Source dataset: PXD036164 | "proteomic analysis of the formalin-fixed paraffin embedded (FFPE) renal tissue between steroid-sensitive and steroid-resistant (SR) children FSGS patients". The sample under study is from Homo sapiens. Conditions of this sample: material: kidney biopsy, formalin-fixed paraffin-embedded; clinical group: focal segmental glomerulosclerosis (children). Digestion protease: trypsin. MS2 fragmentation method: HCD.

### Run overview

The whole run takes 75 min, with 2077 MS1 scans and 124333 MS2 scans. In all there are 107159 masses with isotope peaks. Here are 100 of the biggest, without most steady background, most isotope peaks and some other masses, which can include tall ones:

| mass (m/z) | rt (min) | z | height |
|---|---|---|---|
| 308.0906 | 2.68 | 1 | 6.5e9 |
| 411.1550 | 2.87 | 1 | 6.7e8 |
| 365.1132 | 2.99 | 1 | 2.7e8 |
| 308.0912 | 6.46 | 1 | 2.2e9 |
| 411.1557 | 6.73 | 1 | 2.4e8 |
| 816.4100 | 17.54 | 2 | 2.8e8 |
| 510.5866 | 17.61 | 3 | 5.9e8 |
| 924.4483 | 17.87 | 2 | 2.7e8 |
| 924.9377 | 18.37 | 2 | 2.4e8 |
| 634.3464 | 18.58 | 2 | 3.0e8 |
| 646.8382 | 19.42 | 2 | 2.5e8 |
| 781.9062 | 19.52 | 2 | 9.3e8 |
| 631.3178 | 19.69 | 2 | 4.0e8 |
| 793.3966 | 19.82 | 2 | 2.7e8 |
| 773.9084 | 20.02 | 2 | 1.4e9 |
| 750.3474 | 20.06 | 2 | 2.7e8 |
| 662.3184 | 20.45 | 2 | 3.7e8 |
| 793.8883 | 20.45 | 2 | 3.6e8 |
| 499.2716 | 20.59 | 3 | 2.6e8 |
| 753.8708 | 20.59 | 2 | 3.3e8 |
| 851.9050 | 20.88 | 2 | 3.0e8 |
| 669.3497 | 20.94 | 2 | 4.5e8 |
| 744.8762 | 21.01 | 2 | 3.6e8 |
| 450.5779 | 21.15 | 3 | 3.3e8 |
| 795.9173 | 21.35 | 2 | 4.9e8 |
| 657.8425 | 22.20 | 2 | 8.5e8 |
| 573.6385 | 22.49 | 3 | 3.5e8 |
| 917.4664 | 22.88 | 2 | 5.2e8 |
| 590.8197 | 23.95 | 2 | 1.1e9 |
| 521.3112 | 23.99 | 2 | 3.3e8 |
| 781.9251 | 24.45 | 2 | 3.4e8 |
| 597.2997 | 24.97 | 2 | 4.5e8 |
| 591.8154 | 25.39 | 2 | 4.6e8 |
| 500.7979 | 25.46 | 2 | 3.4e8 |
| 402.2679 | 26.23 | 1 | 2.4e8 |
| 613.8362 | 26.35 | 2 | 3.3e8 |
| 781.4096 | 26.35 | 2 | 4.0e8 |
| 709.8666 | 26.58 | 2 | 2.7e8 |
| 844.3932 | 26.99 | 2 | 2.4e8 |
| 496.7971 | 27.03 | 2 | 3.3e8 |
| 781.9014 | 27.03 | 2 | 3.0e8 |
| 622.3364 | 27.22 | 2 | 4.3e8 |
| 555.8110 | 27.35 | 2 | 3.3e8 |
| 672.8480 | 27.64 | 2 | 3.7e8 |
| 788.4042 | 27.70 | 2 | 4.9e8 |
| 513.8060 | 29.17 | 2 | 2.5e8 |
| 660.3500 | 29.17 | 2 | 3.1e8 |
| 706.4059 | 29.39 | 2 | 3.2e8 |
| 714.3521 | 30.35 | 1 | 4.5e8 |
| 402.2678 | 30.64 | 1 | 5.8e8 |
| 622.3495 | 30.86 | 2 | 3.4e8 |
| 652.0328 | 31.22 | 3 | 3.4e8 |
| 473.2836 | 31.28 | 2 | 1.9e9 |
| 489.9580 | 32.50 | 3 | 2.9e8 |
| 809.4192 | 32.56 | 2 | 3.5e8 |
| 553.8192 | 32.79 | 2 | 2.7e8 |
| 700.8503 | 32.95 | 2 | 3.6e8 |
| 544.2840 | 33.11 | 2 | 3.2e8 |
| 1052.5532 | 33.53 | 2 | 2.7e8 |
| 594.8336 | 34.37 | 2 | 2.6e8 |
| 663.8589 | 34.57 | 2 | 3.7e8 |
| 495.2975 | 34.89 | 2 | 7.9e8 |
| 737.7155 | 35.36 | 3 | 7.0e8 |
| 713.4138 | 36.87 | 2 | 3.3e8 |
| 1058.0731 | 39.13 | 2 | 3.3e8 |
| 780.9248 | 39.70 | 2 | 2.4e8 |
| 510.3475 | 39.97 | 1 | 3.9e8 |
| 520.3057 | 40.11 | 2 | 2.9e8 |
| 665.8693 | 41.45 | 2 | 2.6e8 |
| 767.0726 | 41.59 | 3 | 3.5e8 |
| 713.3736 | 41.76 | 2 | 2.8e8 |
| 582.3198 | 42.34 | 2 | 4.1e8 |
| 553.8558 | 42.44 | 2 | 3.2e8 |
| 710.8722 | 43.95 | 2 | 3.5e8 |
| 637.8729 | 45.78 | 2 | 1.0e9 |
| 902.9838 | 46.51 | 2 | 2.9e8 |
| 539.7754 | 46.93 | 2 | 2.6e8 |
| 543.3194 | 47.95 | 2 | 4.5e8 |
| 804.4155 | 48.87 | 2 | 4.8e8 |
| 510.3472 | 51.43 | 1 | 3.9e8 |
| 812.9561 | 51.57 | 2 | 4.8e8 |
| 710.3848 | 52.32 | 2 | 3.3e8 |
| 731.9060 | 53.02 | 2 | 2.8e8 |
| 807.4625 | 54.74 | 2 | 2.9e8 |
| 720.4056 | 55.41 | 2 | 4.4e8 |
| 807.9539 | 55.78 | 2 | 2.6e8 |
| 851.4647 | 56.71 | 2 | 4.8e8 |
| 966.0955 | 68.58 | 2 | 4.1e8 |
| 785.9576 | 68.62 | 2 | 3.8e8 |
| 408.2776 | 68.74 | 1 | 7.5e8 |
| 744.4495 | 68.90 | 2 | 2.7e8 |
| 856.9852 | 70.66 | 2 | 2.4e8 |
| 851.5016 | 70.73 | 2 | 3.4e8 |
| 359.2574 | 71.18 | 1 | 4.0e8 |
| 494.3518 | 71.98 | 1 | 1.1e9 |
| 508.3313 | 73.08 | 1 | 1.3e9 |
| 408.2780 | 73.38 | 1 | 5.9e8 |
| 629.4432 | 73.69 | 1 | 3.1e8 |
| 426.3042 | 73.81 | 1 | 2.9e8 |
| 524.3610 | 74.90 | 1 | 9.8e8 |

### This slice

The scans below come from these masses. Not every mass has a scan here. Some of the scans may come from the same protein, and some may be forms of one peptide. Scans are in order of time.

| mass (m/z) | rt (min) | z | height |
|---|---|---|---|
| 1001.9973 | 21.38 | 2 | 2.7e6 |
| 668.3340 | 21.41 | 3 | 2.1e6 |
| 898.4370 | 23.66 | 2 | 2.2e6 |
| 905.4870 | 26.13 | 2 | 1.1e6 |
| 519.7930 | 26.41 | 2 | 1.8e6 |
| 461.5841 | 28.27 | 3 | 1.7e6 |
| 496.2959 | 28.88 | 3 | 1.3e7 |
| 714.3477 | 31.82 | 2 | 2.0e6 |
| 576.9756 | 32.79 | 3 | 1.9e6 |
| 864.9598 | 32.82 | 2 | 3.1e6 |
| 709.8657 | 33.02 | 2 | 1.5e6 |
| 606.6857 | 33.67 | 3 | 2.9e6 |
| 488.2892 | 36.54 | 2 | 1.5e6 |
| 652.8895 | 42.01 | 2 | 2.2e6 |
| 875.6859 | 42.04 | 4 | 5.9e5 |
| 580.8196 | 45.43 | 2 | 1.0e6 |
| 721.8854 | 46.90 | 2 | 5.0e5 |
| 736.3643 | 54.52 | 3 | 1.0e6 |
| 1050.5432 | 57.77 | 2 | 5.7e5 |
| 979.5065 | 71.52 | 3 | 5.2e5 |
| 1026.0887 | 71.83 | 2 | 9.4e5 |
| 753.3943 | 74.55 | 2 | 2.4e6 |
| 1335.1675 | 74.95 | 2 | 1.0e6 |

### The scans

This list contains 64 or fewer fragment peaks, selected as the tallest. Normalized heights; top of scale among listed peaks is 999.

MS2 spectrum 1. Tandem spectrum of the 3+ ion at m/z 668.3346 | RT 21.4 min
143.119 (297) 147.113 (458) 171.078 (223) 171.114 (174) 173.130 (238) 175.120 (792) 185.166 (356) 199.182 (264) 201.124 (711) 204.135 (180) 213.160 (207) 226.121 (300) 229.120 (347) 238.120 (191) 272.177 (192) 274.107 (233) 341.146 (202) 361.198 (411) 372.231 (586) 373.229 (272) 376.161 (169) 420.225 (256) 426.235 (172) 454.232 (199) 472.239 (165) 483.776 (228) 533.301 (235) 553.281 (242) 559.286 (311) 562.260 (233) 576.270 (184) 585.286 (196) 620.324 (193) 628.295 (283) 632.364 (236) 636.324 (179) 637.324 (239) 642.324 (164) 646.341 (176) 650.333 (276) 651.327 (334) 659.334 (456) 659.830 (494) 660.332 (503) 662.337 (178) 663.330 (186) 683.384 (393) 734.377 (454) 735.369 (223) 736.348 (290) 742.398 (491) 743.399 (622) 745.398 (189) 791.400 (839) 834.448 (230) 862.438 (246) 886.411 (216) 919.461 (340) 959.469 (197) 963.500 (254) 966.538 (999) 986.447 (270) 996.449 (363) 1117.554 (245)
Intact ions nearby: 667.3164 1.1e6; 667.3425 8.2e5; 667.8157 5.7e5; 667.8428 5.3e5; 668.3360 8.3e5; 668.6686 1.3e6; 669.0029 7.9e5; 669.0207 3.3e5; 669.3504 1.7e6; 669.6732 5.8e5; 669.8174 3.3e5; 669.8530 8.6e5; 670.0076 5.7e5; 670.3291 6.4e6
Possible peptides: {"ETAGLVEGEPTGAGGGSLSASR": "highly likely, 90%"}
Protein: PDZ domain-containing protein GIPC2 (GIPC2, Q8TF65)
Fragment ions:
mz,ion
175.12,y1
341.15,b4-H2O
420.23,y4
454.23,b5-H2O
472.24,b5
533.30,y5
559.29,y13²⁺
620.32,y6
659.33,y7-H2O
660.33,y7-NH3
662.34,precursor-H2O³⁺
734.38,y8
791.40,y9
862.44,y10
886.41,b9
919.46,y11
1117.55,y13

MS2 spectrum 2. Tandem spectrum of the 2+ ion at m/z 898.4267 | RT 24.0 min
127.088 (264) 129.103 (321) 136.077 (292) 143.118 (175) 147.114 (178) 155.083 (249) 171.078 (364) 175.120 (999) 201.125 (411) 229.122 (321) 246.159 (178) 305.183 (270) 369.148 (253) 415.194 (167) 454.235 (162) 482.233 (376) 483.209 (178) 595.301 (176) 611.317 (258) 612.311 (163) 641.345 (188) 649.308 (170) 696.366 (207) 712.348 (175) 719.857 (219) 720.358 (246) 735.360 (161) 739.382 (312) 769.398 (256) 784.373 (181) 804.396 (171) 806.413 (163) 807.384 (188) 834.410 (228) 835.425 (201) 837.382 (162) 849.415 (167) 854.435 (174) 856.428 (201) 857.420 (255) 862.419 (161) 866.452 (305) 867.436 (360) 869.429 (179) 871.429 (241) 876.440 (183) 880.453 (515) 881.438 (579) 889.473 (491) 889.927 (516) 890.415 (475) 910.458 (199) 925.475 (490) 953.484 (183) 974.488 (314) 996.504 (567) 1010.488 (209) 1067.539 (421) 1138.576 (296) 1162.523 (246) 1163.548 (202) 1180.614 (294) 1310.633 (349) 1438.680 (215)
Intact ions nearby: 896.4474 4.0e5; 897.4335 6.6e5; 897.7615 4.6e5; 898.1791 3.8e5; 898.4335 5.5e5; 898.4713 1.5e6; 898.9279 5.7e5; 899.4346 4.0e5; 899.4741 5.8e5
Possible peptides: {"DLEGAGDAAAWQAEHVR": "almost certain, 99%"}
Protein: Protein adenylyltransferase SelO, mitochondrial (SELENOO, Q9BVL4)
Fragment ions:
mz,ion
175.12,y1
201.13,a2
229.12,b2
611.32,y5
719.86,y14²⁺
720.36,y14²⁺ 13C
739.38,y6
784.37,y15²⁺
925.48,y7
996.50,y8
1067.54,y9
1138.58,y10
1310.63,y12
1438.68,y14

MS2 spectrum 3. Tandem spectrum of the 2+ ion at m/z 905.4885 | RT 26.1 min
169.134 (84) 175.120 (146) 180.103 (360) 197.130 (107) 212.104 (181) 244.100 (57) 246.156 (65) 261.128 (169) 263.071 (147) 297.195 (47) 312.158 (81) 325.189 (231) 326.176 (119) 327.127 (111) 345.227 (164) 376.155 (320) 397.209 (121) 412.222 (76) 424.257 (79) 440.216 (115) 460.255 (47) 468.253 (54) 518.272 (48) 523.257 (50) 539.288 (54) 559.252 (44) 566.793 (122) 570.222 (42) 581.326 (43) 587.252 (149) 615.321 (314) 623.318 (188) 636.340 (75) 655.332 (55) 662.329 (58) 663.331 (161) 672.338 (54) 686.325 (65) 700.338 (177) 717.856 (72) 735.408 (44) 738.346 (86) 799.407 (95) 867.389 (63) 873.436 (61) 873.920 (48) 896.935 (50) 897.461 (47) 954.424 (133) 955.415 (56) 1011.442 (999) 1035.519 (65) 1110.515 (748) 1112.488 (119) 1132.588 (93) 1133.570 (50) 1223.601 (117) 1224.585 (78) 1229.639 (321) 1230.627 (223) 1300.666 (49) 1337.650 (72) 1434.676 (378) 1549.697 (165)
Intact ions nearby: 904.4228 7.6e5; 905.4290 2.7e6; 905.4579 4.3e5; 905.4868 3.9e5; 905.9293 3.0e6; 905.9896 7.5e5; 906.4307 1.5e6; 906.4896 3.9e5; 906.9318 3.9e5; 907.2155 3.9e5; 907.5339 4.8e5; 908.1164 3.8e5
Possible peptides: {"ALPVEAPPPGPEGAPSAPR": "more likely than not, 75%", "something unlisted": "less likely, 25%"}
Protein: Protein adenylyltransferase SelO, mitochondrial (SELENOO, Q9BVL4), if the peptide is right
Fragment ions:
mz,ion
175.12,y1
326.18,y3-NH3
518.27,y11²⁺
566.79,y12²⁺
581.33,b6
615.32,y13²⁺
1035.52,y11
1132.59,y12
1229.64,y13
1300.67,y14

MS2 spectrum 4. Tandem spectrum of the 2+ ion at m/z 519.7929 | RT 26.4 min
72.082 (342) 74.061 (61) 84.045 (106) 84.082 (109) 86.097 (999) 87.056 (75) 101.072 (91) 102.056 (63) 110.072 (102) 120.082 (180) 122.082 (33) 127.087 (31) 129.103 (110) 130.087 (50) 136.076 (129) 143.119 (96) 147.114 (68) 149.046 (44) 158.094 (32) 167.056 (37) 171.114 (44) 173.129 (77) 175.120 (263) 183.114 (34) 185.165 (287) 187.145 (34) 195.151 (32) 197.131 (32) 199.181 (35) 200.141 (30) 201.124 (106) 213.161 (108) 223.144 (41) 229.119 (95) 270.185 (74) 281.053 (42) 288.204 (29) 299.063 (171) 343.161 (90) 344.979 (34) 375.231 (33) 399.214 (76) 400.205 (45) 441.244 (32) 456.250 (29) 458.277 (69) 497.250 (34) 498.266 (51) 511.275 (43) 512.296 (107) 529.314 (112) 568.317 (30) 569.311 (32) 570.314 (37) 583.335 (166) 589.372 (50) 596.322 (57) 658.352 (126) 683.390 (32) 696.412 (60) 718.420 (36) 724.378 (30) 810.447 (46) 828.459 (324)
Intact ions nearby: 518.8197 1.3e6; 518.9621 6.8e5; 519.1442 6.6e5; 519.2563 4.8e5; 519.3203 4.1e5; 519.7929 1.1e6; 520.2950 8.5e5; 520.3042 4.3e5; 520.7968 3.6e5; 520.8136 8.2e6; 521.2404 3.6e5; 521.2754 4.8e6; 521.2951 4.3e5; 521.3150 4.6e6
Possible peptides: {"[Formyl]-SINLALSHR": "more likely than not, 80%", "something unlisted": "less likely, 20%"}
Protein: Kynurenine 3-monooxygenase (KMO, O15229), if the peptide is right
Fragment ions:
mz,ion
86.10,imm(L/I)
87.06,imm(N)
110.07,imm(H)
158.09,y1-NH3
175.12,y1
201.12,a2
229.12,b2
343.16,b3
399.21,y3
456.25,b4
511.28,precursor-NH3²⁺
512.30,y4
583.34,y5
696.41,y6
810.45,y7

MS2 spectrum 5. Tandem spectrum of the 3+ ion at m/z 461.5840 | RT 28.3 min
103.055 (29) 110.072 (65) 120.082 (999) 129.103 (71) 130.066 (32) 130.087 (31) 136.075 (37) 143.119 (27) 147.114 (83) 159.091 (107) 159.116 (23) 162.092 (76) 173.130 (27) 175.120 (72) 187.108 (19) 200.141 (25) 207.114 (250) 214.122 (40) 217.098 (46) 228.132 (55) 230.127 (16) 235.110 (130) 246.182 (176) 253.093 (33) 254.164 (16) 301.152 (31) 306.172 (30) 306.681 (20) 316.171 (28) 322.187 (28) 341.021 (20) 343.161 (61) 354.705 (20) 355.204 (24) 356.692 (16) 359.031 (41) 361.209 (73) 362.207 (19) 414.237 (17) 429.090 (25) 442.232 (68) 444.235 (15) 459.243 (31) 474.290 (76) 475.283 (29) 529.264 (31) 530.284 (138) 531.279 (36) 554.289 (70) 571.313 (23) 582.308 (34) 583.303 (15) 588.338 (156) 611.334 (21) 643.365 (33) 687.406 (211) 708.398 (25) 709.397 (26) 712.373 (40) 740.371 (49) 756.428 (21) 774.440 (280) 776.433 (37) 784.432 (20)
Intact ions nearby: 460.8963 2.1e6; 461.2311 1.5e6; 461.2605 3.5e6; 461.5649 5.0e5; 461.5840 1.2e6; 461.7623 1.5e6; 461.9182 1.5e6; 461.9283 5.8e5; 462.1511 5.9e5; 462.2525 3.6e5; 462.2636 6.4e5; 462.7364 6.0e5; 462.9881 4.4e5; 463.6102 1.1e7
Possible peptides: {"RPWNWIAHFR": "almost certain, 99%"}
Protein: Kynurenine 3-monooxygenase (KMO, O15229)
Fragment ions:
mz,ion
110.07,imm(H)
120.08,imm(F)
159.09,imm(W)
175.12,y1
230.13,y3²⁺
254.16,b2
322.19,y2
459.24,y3
530.28,y4
531.28,b8²⁺
554.29,b4
643.37,y5
712.37,a5
740.37,b5
Likely co-fragmented peptide: FSVNLDVK, charge 2, m/z 461.26; its peaks: y1 147.11, b2 235.11, y2 246.18, y3 361.21, y4 474.29, y5 588.34, y6 687.41, y7 774.44

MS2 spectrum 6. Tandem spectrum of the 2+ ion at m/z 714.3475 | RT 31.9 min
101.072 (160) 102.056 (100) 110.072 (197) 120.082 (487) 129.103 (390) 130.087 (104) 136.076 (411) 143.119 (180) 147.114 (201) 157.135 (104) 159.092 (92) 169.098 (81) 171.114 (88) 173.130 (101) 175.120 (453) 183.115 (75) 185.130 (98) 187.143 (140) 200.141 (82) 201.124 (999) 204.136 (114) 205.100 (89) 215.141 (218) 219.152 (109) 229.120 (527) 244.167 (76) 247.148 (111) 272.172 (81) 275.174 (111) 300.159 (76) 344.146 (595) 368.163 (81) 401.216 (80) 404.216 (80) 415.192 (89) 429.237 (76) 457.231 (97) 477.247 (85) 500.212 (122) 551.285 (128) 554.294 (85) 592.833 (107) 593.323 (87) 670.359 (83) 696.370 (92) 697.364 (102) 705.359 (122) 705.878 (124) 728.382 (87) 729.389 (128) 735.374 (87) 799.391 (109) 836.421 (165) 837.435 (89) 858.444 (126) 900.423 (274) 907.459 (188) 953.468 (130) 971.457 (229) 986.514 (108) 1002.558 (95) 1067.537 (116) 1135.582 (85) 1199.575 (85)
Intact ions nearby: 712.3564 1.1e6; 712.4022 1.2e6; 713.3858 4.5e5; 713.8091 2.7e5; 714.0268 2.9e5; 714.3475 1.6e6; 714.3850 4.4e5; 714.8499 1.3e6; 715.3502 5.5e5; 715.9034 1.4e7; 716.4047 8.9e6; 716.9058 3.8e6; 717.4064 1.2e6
Possible peptides: {"DIDLATTM[Oxidation]FEAGK": "almost certain, 99%"}
Protein: PDZ domain-containing protein GIPC2 (GIPC2, Q8TF65)
Fragment ions:
mz,ion
102.06,imm(E)
120.08,imm(F)
129.10,y1-H2O
130.09,y1-NH3
147.11,y1
201.12,a2
204.14,y2
229.12,b2
275.17,y3
300.16,int(DLA)
344.15,b3
404.22,y4
429.24,a4
457.23,b4
551.29,y5
735.37,y7-CH4SO
836.42,y8-CH4SO
900.42,y8
907.46,y9-CH4SO
971.46,y9
1199.58,y11

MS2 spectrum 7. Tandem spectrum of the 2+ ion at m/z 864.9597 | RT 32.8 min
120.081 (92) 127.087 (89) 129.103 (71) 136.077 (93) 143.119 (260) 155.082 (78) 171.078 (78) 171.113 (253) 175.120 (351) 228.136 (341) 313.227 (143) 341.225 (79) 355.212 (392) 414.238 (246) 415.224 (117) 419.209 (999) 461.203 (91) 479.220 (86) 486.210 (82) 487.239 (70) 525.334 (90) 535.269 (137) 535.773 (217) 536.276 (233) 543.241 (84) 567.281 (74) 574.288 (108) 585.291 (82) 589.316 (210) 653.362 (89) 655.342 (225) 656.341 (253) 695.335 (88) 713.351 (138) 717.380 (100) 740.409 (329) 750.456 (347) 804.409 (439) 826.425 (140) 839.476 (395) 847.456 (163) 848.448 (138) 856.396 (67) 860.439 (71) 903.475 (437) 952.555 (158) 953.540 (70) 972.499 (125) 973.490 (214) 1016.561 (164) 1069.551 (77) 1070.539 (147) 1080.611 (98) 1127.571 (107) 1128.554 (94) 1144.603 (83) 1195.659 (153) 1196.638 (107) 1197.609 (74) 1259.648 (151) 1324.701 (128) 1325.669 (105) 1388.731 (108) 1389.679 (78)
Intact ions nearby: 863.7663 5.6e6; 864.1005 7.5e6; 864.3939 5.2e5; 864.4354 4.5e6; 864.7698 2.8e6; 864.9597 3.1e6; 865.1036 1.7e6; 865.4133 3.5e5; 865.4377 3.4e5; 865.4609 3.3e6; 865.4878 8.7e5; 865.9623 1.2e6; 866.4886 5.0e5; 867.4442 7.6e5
Possible peptides: {"AVGLEDQIVSQGIPM[Oxidation]R": "almost certain, 99%"}
Protein: Kynurenine 3-monooxygenase (KMO, O15229)
Fragment ions:
mz,ion
143.12,a2
171.11,b2
175.12,y1
228.14,b3
355.21,y3-CH4SO
419.21,y3
567.28,b6-H2O
585.29,b6
589.32,y5
695.34,b7-H2O
713.35,b7
717.38,y6
740.41,y7-CH4SO
804.41,y7
839.48,y8-CH4SO
903.48,y8
1016.56,y9
1197.61,b12
1259.65,y11
1324.70,y12-CH4SO

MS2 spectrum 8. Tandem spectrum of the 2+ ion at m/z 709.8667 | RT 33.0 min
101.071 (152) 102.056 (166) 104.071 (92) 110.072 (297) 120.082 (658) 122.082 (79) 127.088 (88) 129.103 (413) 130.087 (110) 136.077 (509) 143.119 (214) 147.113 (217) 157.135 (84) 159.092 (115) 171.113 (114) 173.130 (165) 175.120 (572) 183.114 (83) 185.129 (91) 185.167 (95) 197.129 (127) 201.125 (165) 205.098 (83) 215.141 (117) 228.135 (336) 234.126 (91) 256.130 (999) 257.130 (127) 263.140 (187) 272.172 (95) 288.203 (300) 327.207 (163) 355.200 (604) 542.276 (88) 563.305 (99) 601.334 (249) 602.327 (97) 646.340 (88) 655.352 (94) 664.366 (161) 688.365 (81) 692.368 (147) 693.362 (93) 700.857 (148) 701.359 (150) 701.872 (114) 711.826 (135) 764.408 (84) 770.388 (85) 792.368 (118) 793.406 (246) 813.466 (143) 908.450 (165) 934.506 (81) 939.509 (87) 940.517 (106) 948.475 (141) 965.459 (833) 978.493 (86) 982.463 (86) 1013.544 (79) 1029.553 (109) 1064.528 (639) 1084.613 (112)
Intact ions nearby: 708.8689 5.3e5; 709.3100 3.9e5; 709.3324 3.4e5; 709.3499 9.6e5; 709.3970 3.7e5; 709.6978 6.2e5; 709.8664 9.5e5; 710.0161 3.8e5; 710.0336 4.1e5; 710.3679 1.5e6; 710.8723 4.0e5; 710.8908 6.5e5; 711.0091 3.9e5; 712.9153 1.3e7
Possible peptides: {"[Formyl]-NLVVGDETTSSLR": "highly likely, 85%", "something unlisted": "less likely, 15%"}
Protein: Collagen alpha-1(XIV) chain (COL14A1, Q05707)
Fragment ions:
mz,ion
102.06,imm(E)
173.13,int(SL-CO)
175.12,y1
183.11,int(SL-H2O)
201.13,int(SL)
228.14,a2
256.13,b2
288.20,y2
327.21,a3
355.20,b3
664.37,y6
700.86,precursor-H2O²⁺
701.36,precursor-H2O²⁺ 13C
793.41,y7
965.46,y9
1064.53,y10

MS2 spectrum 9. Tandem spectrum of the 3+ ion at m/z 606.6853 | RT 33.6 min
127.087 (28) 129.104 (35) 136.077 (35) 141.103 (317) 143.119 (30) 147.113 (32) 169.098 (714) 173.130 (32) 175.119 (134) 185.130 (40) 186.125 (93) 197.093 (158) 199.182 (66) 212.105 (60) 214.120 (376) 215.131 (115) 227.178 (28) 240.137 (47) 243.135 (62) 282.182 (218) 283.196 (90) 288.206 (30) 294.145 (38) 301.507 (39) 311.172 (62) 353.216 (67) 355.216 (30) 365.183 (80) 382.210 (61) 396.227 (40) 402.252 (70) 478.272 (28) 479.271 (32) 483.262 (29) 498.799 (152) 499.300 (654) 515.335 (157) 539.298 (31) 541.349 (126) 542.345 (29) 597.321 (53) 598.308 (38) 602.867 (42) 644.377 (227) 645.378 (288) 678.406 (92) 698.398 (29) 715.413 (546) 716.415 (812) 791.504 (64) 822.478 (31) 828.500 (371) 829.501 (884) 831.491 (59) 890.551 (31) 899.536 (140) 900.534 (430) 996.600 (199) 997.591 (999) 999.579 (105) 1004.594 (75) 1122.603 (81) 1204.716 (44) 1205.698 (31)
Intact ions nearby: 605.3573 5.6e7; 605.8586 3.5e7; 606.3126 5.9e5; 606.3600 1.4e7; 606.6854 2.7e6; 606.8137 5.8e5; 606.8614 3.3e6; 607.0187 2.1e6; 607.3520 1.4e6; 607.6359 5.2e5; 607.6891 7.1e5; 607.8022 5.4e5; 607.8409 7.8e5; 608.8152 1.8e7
Possible peptides: {"LEGTNVTVNVLHPGIVR": "highly likely, 90%"}
Protein: Retinol dehydrogenase 14 (RDH14, Q9HBH5)
Fragment ions:
mz,ion
175.12,y1
243.14,b2
541.35,y5
602.87,y11²⁺
678.41,y6
791.50,y7
890.55,y8
1004.59,y9
1122.60,b11-H2O
1204.72,y11
Likely co-fragmented peptide: VNPALAELNLR, charge 2, m/z 605.36; its peaks: b2 214.12, y2 288.21, b3 311.17, b4 382.21, y5 644.38, y6 715.41, y7 828.50, y8 899.54

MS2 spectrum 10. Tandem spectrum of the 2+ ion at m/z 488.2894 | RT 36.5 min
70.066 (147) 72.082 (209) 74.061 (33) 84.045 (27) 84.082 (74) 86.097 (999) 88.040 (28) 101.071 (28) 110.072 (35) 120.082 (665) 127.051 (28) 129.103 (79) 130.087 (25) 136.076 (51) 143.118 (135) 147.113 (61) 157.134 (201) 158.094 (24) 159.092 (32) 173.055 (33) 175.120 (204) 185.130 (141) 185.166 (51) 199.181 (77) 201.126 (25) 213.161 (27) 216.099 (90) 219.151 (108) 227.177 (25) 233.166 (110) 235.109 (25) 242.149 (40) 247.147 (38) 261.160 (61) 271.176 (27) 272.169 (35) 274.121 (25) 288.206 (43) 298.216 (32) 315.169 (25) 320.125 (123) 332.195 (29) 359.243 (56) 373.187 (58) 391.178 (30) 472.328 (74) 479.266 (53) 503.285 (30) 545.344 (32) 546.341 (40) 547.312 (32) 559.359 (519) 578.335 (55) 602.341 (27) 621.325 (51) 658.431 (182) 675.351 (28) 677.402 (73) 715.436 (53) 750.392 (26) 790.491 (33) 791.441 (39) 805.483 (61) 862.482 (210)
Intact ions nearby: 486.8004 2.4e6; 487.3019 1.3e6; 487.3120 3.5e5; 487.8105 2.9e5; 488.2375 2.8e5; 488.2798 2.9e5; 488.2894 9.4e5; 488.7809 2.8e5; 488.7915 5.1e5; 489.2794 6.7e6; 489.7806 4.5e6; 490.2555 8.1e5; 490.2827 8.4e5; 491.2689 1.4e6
Possible peptides: {"LANILFT[Formyl]R": "about even, 40%", "LVAAFGELR": "less likely, 15%", "something unlisted": "about even, 45%"}
Protein: Retinol dehydrogenase 14 (RDH14, Q9HBH5), if the peptide is right
Fragment ions under the best match:
mz,ion
86.10,imm(L/I)
120.08,imm(F)
157.13,a2
158.09,y1-NH3
175.12,y1
185.13,b2
199.18,int(IL-CO)
227.18,int(IL)
233.17,int(LF-CO)
261.16,int(LF)
271.18,a3
503.29,int(ILFT[Formyl])
677.40,y5
791.44,y6
862.48,y7

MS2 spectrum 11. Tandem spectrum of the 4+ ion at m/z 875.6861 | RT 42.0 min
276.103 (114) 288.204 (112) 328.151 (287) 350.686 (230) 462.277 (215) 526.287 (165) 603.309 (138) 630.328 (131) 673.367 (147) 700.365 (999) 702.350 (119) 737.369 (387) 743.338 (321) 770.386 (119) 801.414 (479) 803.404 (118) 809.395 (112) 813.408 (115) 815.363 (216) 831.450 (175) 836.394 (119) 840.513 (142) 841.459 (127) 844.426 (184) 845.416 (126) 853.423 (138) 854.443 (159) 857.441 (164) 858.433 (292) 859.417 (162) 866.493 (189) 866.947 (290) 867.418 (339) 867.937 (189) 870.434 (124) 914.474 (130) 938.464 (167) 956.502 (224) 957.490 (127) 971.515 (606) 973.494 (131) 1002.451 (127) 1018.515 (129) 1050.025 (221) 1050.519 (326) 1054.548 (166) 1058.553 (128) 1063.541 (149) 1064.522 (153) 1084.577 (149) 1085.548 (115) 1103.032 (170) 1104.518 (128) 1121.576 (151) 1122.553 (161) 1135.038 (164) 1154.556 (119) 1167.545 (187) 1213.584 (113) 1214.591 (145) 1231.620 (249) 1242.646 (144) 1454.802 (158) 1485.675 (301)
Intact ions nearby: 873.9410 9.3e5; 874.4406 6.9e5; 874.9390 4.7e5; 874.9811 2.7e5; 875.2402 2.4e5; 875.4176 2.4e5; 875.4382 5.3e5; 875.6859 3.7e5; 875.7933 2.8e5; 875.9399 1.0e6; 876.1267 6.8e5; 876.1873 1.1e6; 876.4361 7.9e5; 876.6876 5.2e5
Possible peptides: {"GAM[Oxidation]PPAPVPAGTPAPPGPATMM[Dioxidation]PDGTLGLTPPTTER": "less likely, 30%", "something unlisted": "more likely than not, 70%"}
Protein: Non-POU domain-containing octamer-binding protein (NONO, Q15233), if the peptide is right
Fragment ions:
mz,ion
276.10,b3
350.69,y6²⁺
603.31,y5
673.37,b8-CH4SO
700.37,y6
737.37,b8
801.41,y7
809.40,y15²⁺
841.46,b10-CH4SO
971.52,y9
1135.04,y22²⁺
1231.62,b14

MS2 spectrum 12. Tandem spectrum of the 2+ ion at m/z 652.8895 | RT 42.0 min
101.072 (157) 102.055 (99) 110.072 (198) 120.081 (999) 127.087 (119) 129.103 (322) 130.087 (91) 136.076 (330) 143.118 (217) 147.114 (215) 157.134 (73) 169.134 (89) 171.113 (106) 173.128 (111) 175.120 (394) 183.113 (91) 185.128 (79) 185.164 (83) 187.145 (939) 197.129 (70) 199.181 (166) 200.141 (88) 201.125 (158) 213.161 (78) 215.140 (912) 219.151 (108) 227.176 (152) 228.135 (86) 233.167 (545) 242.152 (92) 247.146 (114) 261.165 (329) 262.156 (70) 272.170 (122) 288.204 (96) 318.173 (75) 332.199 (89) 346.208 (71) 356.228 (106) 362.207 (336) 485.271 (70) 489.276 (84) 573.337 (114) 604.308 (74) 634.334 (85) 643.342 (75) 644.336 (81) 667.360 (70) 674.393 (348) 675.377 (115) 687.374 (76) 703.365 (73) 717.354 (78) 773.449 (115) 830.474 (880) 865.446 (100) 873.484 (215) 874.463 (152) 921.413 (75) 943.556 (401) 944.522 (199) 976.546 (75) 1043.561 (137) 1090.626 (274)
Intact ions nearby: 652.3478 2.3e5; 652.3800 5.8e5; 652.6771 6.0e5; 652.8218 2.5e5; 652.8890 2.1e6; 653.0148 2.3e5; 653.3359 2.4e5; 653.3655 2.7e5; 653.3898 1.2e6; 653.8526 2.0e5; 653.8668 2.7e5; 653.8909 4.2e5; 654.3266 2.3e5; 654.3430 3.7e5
Possible peptides: {"TLFLGVTNLQAK": "almost certain, 99%"}
Protein: Collagen alpha-1(XIV) chain (COL14A1, Q05707)
Fragment ions:
mz,ion
101.07,imm(Q)
120.08,imm(F)
129.10,y1-H2O
130.09,y1-NH3
143.12,int(LG-CO)
147.11,y1
171.11,int(LG)
187.15,a2
197.13,b2-H2O
200.14,y2-H2O
201.13,y2-NH3
215.14,b2
228.14,int(NL)
242.15,int(LQ)
346.21,y3
362.21,b3
573.34,y5
674.39,y6
773.45,y7
830.47,y8
943.56,y9
1090.63,y10
Likely co-fragmented peptide: FLAVGLVDNTVR, charge 2, m/z 652.38; its peaks: y1 175.12, b3 332.20, y4 489.28, y5 604.31, y8 873.48

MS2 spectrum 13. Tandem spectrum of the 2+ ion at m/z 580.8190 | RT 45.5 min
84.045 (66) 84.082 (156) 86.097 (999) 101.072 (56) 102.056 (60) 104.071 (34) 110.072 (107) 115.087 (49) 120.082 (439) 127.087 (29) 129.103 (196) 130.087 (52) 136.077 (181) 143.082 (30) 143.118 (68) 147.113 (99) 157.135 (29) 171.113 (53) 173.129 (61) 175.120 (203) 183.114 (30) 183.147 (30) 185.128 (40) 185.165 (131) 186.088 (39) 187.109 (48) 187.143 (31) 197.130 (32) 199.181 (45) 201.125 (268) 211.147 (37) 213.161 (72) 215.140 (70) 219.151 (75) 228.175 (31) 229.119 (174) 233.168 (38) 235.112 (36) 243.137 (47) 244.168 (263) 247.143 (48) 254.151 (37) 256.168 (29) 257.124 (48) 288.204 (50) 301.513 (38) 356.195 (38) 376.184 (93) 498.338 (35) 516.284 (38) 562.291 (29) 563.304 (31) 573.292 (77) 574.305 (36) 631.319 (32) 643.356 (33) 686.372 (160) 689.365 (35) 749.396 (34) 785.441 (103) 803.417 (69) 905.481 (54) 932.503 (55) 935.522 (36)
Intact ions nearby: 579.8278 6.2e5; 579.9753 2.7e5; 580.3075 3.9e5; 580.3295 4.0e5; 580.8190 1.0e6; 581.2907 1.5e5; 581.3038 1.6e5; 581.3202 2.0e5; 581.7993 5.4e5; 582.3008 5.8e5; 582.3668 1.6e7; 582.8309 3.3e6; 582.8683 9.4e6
Possible peptides: {"DLFVIVDDPK": "almost certain, 99%"}
Protein: Sorting nexin-30 (SNX30, Q5VWJ9)
Fragment ions:
mz,ion
84.08,imm(K-NH3)
86.10,imm(L/I)
120.08,imm(F)
129.10,y1-H2O
130.09,y1-NH3
147.11,y1
185.17,int(VI-CO)
201.13,a2
213.16,int(VI)
219.15,int(FV-CO)
229.12,b2
244.17,y2
247.14,int(FV)
376.18,b3
573.29,y5
686.37,y6
785.44,y7
932.50,y8

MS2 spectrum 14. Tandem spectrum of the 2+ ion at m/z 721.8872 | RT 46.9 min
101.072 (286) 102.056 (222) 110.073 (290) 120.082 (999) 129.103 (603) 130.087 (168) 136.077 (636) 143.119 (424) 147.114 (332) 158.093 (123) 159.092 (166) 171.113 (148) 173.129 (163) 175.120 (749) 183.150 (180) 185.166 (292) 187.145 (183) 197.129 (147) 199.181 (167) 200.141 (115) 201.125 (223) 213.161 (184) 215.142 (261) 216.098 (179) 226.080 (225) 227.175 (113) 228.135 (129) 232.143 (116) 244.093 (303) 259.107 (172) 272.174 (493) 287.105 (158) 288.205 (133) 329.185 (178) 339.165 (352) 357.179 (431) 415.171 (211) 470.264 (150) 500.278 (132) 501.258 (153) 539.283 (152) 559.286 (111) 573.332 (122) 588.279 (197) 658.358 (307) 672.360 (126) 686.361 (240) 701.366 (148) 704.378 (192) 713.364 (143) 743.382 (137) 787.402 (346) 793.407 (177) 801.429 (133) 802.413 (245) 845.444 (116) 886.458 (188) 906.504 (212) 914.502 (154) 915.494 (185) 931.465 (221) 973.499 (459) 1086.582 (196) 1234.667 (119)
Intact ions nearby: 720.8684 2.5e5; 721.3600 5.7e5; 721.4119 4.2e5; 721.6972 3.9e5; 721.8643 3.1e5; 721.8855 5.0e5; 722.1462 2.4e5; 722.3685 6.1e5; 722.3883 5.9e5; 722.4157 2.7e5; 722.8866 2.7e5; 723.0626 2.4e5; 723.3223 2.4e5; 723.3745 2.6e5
Possible peptides: {"[Formyl]-GGTLLSVTGEVEPR": "highly likely, 85%", "something unlisted": "less likely, 15%"}
Protein: Cleavage stimulation factor subunit 2 (CSTF2, P33240) (or a close relative)
Fragment ions:
mz,ion
102.06,imm(E)
158.09,y1-NH3
175.12,y1
216.10,a3
226.08,b3-H2O
244.09,b3
272.17,y2
329.19,a4
339.17,b4-H2O
357.18,b4
470.26,b5
500.28,y4
539.28,b6-H2O
713.36,precursor-NH3²⁺
787.40,y7
886.46,y8
973.50,y9
1086.58,y10

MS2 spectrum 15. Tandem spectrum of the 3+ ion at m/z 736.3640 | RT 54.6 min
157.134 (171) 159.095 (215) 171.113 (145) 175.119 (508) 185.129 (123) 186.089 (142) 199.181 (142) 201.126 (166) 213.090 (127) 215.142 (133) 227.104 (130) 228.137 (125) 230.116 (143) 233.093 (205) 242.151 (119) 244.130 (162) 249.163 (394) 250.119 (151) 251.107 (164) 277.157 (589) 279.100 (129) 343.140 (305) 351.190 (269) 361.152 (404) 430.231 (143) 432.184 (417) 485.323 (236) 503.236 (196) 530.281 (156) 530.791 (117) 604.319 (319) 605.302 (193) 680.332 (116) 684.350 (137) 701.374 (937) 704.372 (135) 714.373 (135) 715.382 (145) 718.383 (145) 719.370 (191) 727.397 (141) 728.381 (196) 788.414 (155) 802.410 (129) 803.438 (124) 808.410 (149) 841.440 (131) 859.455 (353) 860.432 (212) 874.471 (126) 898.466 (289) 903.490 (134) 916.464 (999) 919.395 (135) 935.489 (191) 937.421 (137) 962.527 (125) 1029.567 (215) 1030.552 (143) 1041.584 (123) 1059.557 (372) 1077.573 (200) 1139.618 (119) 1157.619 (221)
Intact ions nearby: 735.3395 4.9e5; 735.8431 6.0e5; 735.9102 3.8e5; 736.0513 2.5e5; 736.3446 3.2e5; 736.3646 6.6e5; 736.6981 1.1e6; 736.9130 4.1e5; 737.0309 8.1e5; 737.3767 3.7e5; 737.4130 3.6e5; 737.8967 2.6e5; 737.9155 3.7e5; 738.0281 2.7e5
Possible peptides: {"[Formyl]-FGQAATM[Oxidation]EGIGAIGGTPPAFNR": "highly likely, 90%"}
Protein: Non-POU domain-containing octamer-binding protein (NONO, Q15233)
Fragment ions:
mz,ion
157.13,int(AI-CO)
171.11,int(GI)
175.12,y1
185.13,int(AI)
186.09,int(GQ)
228.14,int(GIG)
233.09,b2
242.15,int(IGA)
244.13,int(AAT)
343.14,b3-H2O
351.19,y6²⁺
361.15,b3
430.23,y8²⁺
432.18,b4
604.32,y5
684.35,y6-NH3
701.37,y6
802.41,y7
841.44,y8-H2O
859.46,y8
898.47,y9-H2O
916.46,y9
1029.57,y10
1139.62,y12-H2O
1157.62,y12

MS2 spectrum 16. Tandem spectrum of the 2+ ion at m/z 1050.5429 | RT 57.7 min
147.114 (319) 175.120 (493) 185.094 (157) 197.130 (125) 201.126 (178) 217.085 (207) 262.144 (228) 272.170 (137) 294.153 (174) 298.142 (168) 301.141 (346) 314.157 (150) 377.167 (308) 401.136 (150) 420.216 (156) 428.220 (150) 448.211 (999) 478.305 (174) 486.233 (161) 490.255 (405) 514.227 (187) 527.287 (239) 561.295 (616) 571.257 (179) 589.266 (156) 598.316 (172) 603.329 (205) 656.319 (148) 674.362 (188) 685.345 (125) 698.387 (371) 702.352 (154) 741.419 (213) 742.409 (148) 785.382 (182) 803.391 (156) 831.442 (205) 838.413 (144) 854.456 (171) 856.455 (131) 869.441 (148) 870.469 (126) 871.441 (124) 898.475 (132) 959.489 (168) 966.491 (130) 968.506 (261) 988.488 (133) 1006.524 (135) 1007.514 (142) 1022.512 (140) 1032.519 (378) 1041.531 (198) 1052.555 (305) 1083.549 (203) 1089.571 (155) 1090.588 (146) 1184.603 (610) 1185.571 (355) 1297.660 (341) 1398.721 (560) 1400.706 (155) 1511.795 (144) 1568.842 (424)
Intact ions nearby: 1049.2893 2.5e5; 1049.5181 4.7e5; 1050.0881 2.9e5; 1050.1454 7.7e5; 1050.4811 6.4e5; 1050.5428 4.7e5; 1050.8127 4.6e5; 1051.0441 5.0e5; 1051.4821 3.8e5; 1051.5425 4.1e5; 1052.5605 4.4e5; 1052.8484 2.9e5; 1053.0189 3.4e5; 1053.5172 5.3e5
Possible peptides: {"SEDSLGLTITDNGVGYAFIK": "almost certain, 99%"}
Protein: PDZ domain-containing protein GIPC2 (GIPC2, Q8TF65)
Fragment ions:
mz,ion
147.11,y1
217.09,b2
401.14,b4-H2O
478.31,y4
698.39,y6
785.38,b8-H2O
803.39,b8
968.51,y9
1041.53,precursor-H2O²⁺
1083.55,y10
1184.60,y11
1297.66,y12
1398.72,y13
1511.80,y14
1568.84,y15

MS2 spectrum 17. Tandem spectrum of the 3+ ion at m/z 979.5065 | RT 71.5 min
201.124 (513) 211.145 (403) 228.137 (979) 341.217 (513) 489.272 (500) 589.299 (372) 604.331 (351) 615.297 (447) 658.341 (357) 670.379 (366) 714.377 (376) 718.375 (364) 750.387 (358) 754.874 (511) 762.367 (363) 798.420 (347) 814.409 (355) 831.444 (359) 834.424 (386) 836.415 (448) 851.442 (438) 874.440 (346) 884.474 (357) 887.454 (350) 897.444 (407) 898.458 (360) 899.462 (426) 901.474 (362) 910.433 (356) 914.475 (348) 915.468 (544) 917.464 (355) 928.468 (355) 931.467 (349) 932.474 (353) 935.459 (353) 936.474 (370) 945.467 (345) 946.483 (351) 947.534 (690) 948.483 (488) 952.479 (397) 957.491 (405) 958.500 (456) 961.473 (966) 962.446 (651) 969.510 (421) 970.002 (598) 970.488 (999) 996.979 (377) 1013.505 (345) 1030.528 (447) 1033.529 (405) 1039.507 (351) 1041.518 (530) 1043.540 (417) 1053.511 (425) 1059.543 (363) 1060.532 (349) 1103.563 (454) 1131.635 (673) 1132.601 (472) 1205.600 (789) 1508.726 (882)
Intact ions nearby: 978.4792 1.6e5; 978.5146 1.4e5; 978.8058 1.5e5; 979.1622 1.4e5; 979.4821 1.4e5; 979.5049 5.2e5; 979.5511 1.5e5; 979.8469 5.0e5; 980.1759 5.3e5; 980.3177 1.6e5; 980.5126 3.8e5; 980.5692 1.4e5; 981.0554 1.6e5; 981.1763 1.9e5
Possible peptides: {"VQLLDYVISSFYPEIQAAHASDSVQR": "highly likely, 90%"}
Protein: Protein adenylyltransferase SelO, mitochondrial (SELENOO, Q9BVL4)
Fragment ions:
mz,ion
228.14,b2
341.22,b3
489.27,y4
714.38,b6-H2O
754.87,y14²⁺
762.37,y7
836.42,y15²⁺
970.49,y9
996.98,y18²⁺
1041.52,y10
1053.51,y19²⁺
1508.73,y14

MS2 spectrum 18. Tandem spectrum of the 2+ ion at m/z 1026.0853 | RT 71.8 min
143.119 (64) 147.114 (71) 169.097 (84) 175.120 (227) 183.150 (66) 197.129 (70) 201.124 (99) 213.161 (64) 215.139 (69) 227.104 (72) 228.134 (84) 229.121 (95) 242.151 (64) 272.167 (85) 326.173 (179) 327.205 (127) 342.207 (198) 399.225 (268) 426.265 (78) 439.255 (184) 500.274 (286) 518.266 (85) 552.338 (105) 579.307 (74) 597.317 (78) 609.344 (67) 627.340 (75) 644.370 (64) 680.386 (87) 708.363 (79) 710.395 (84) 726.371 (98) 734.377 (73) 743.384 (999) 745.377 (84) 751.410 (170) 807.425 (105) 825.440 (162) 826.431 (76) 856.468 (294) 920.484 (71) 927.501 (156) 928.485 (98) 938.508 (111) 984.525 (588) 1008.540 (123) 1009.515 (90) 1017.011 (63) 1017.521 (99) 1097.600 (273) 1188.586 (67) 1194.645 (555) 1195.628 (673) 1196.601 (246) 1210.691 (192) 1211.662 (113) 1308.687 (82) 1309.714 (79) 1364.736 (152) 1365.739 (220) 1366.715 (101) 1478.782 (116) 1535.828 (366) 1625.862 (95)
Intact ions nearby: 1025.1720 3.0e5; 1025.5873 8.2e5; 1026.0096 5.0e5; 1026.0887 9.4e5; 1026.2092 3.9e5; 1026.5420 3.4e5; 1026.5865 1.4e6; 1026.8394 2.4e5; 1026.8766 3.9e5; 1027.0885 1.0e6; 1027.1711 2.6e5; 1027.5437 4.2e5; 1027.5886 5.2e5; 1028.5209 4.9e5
Possible peptides: {"LVNVFLGIPFAQ[Deamidated]PPLGPDR": "more likely than not, 70%", "LVNVFLGIPFAQPPLGPDR via the M+1 peak": "less likely, 15%", "something unlisted": "less likely, 15%"}
Protein: Carboxylesterase 3 (CES3, Q6UWW8)
Fragment ions under the best match:
mz,ion
175.12,y1
213.16,b2
327.21,b3
426.27,b4
734.38,y7-NH3
751.41,y7
1195.63,y11
1308.69,y12
1365.74,y13
1478.78,y14
1625.86,y15

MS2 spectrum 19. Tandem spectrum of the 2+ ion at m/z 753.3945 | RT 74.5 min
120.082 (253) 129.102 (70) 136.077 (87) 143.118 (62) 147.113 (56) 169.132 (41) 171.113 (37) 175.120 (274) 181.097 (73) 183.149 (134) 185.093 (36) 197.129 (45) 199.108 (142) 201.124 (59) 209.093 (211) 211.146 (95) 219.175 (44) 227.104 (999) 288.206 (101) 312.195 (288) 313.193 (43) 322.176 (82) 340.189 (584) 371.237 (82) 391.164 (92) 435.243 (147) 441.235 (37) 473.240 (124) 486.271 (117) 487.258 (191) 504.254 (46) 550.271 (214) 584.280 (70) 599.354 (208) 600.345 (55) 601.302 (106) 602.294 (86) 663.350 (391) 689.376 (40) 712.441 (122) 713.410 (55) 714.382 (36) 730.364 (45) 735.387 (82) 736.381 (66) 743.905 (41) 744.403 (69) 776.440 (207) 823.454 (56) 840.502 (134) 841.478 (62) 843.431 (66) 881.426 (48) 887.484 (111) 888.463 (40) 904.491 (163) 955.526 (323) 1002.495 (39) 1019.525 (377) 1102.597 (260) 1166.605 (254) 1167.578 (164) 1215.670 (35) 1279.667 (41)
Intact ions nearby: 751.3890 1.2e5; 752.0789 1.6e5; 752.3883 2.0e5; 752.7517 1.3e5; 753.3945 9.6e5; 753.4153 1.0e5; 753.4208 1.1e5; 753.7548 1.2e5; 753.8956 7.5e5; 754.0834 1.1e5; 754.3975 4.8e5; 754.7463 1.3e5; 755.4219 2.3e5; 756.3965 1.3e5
Possible peptides: {"[Formyl]-TPLFDQIIDM[Oxidation]LR": "highly likely, 90%"}
Protein: Delta-1-pyrroline-5-carboxylate synthase (ALDH18A1, P54886)
Fragment ions:
mz,ion
120.08,imm(F)
175.12,y1
183.15,int(PL-CO)
199.11,a2
209.09,b2-H2O
211.15,int(PL)
227.10,b2
288.21,y2
312.20,a3
322.18,b3-H2O
340.19,b3
391.16,int(FDQ)
435.24,y3
473.24,int(PLFD)
486.27,y4-CH4SO
487.26,b4
550.27,y4
584.28,b5-H2O
599.35,y5-CH4SO
601.30,int(PLFDQ)
602.29,b5
663.35,y5
712.44,y6-CH4SO
776.44,y6
840.50,y7-CH4SO
843.43,b7
887.48,y7-NH3
904.49,y7
955.53,y8-CH4SO
1002.50,y8-NH3
1019.53,y8
1102.60,y9-CH4SO
1166.61,y9
1279.67,y10

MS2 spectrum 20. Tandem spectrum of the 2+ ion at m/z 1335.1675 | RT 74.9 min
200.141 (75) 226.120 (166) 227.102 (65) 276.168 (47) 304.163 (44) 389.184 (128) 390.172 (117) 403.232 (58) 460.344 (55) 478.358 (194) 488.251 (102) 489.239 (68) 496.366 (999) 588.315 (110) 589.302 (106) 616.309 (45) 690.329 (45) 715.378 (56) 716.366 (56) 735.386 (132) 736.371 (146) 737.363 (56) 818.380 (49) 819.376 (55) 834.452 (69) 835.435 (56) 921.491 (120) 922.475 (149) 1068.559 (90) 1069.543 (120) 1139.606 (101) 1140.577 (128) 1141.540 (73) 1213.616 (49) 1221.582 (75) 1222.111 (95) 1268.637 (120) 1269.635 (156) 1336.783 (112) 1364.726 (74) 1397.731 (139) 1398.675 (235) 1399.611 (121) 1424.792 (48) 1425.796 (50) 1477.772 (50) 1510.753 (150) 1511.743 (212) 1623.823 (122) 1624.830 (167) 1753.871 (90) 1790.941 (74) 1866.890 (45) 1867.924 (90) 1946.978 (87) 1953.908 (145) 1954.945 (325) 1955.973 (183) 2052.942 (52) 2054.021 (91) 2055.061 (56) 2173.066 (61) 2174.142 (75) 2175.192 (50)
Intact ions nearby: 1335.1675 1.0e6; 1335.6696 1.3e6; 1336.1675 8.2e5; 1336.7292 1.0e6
Possible peptides: {"NLPQYVSNELLEEAFSVFGQ[Deamidated]VER": "more likely than not, 80%", "something unlisted": "less likely, 20%"}
Protein: Non-POU domain-containing octamer-binding protein (NONO, Q15233), if the peptide is right
Fragment ions:
mz,ion
200.14,a2
304.16,y2
389.18,int(PQY)
403.23,y3
488.25,int(PQYV)
588.32,a5
589.30,y5
616.31,b5
715.38,b6
736.37,y6
835.44,y7
922.48,y8
1069.54,y9
1140.58,y10
1141.54,b10-NH3
1221.58,y21²⁺
1269.64,y11
1398.68,y12
1511.74,y13
1624.83,y14
1753.87,y15
1867.92,y16
1954.95,y17
2054.02,y18

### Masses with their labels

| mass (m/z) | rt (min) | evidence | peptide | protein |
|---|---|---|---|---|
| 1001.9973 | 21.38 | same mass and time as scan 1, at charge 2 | ETAGLVEGEPTGAGGGSLSASR | GIPC2 |
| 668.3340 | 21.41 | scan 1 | ETAGLVEGEPTGAGGGSLSASR | GIPC2 |
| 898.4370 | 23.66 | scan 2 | DLEGAGDAAAWQAEHVR | SELENOO |
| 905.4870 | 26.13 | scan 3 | ALPVEAPPPGPEGAPSAPR (uncertain) | SELENOO, if the peptide is right |
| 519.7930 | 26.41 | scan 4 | [Formyl]-SINLALSHR (uncertain) | KMO, if the peptide is right |
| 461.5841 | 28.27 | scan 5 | RPWNWIAHFR | KMO |
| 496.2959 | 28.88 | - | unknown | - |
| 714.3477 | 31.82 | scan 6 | DIDLATTM[Oxidation]FEAGK | GIPC2 |
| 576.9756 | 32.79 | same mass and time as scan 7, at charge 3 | AVGLEDQIVSQGIPM[Oxidation]R | KMO |
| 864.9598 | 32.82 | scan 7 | AVGLEDQIVSQGIPM[Oxidation]R | KMO |
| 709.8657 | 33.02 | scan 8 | [Formyl]-NLVVGDETTSSLR | COL14A1 |
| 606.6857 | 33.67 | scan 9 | LEGTNVTVNVLHPGIVR | RDH14 |
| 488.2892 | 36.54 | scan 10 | LANILFT[Formyl]R (only a guess) | RDH14, if the peptide is right |
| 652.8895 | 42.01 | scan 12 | TLFLGVTNLQAK | COL14A1 |
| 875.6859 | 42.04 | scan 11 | GAM[Oxidation]PPAPVPAGTPAPPGPATMM[Dioxidation]PDGTLGLTPPTTER (only a guess) | NONO, if the peptide is right |
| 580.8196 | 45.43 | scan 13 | DLFVIVDDPK | SNX30 |
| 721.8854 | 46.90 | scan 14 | [Formyl]-GGTLLSVTGEVEPR | CSTF2 (or a close relative) |
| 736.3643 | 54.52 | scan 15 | [Formyl]-FGQAATM[Oxidation]EGIGAIGGTPPAFNR | NONO |
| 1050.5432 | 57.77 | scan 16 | SEDSLGLTITDNGVGYAFIK | GIPC2 |
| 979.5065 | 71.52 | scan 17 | VQLLDYVISSFYPEIQAAHASDSVQR | SELENOO |
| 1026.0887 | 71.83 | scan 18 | LVNVFLGIPFAQ[Deamidated]PPLGPDR (uncertain) | CES3 |
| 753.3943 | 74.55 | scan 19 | [Formyl]-TPLFDQIIDM[Oxidation]LR | ALDH18A1 |
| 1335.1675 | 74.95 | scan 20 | NLPQYVSNELLEEAFSVFGQ[Deamidated]VER (uncertain) | NONO, if the peptide is right |

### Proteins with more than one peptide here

- Scans 1, 6 and 16: 3 peptides of PDZ domain-containing protein GIPC2 (GIPC2, Q8TF65). These scans cover residues 15-36, 123-142 and 262-274 of its 315 residues.
- Scans 2 and 17: 2 peptides of Protein adenylyltransferase SelO, mitochondrial (SELENOO, Q9BVL4). These scans cover residues 281-306 and 569-585 of its 669 residues. Scan 3 may belong here too.
- Scans 5 and 7: 2 peptides of Kynurenine 3-monooxygenase (KMO, O15229). These scans cover residues 68-83 and 455-464 of its 486 residues. Scan 4 may belong here too.
- Scans 8 and 12: 2 peptides of Collagen alpha-1(XIV) chain (COL14A1, Q05707). These scans cover residues 740-752 and 917-928 of its 1796 residues.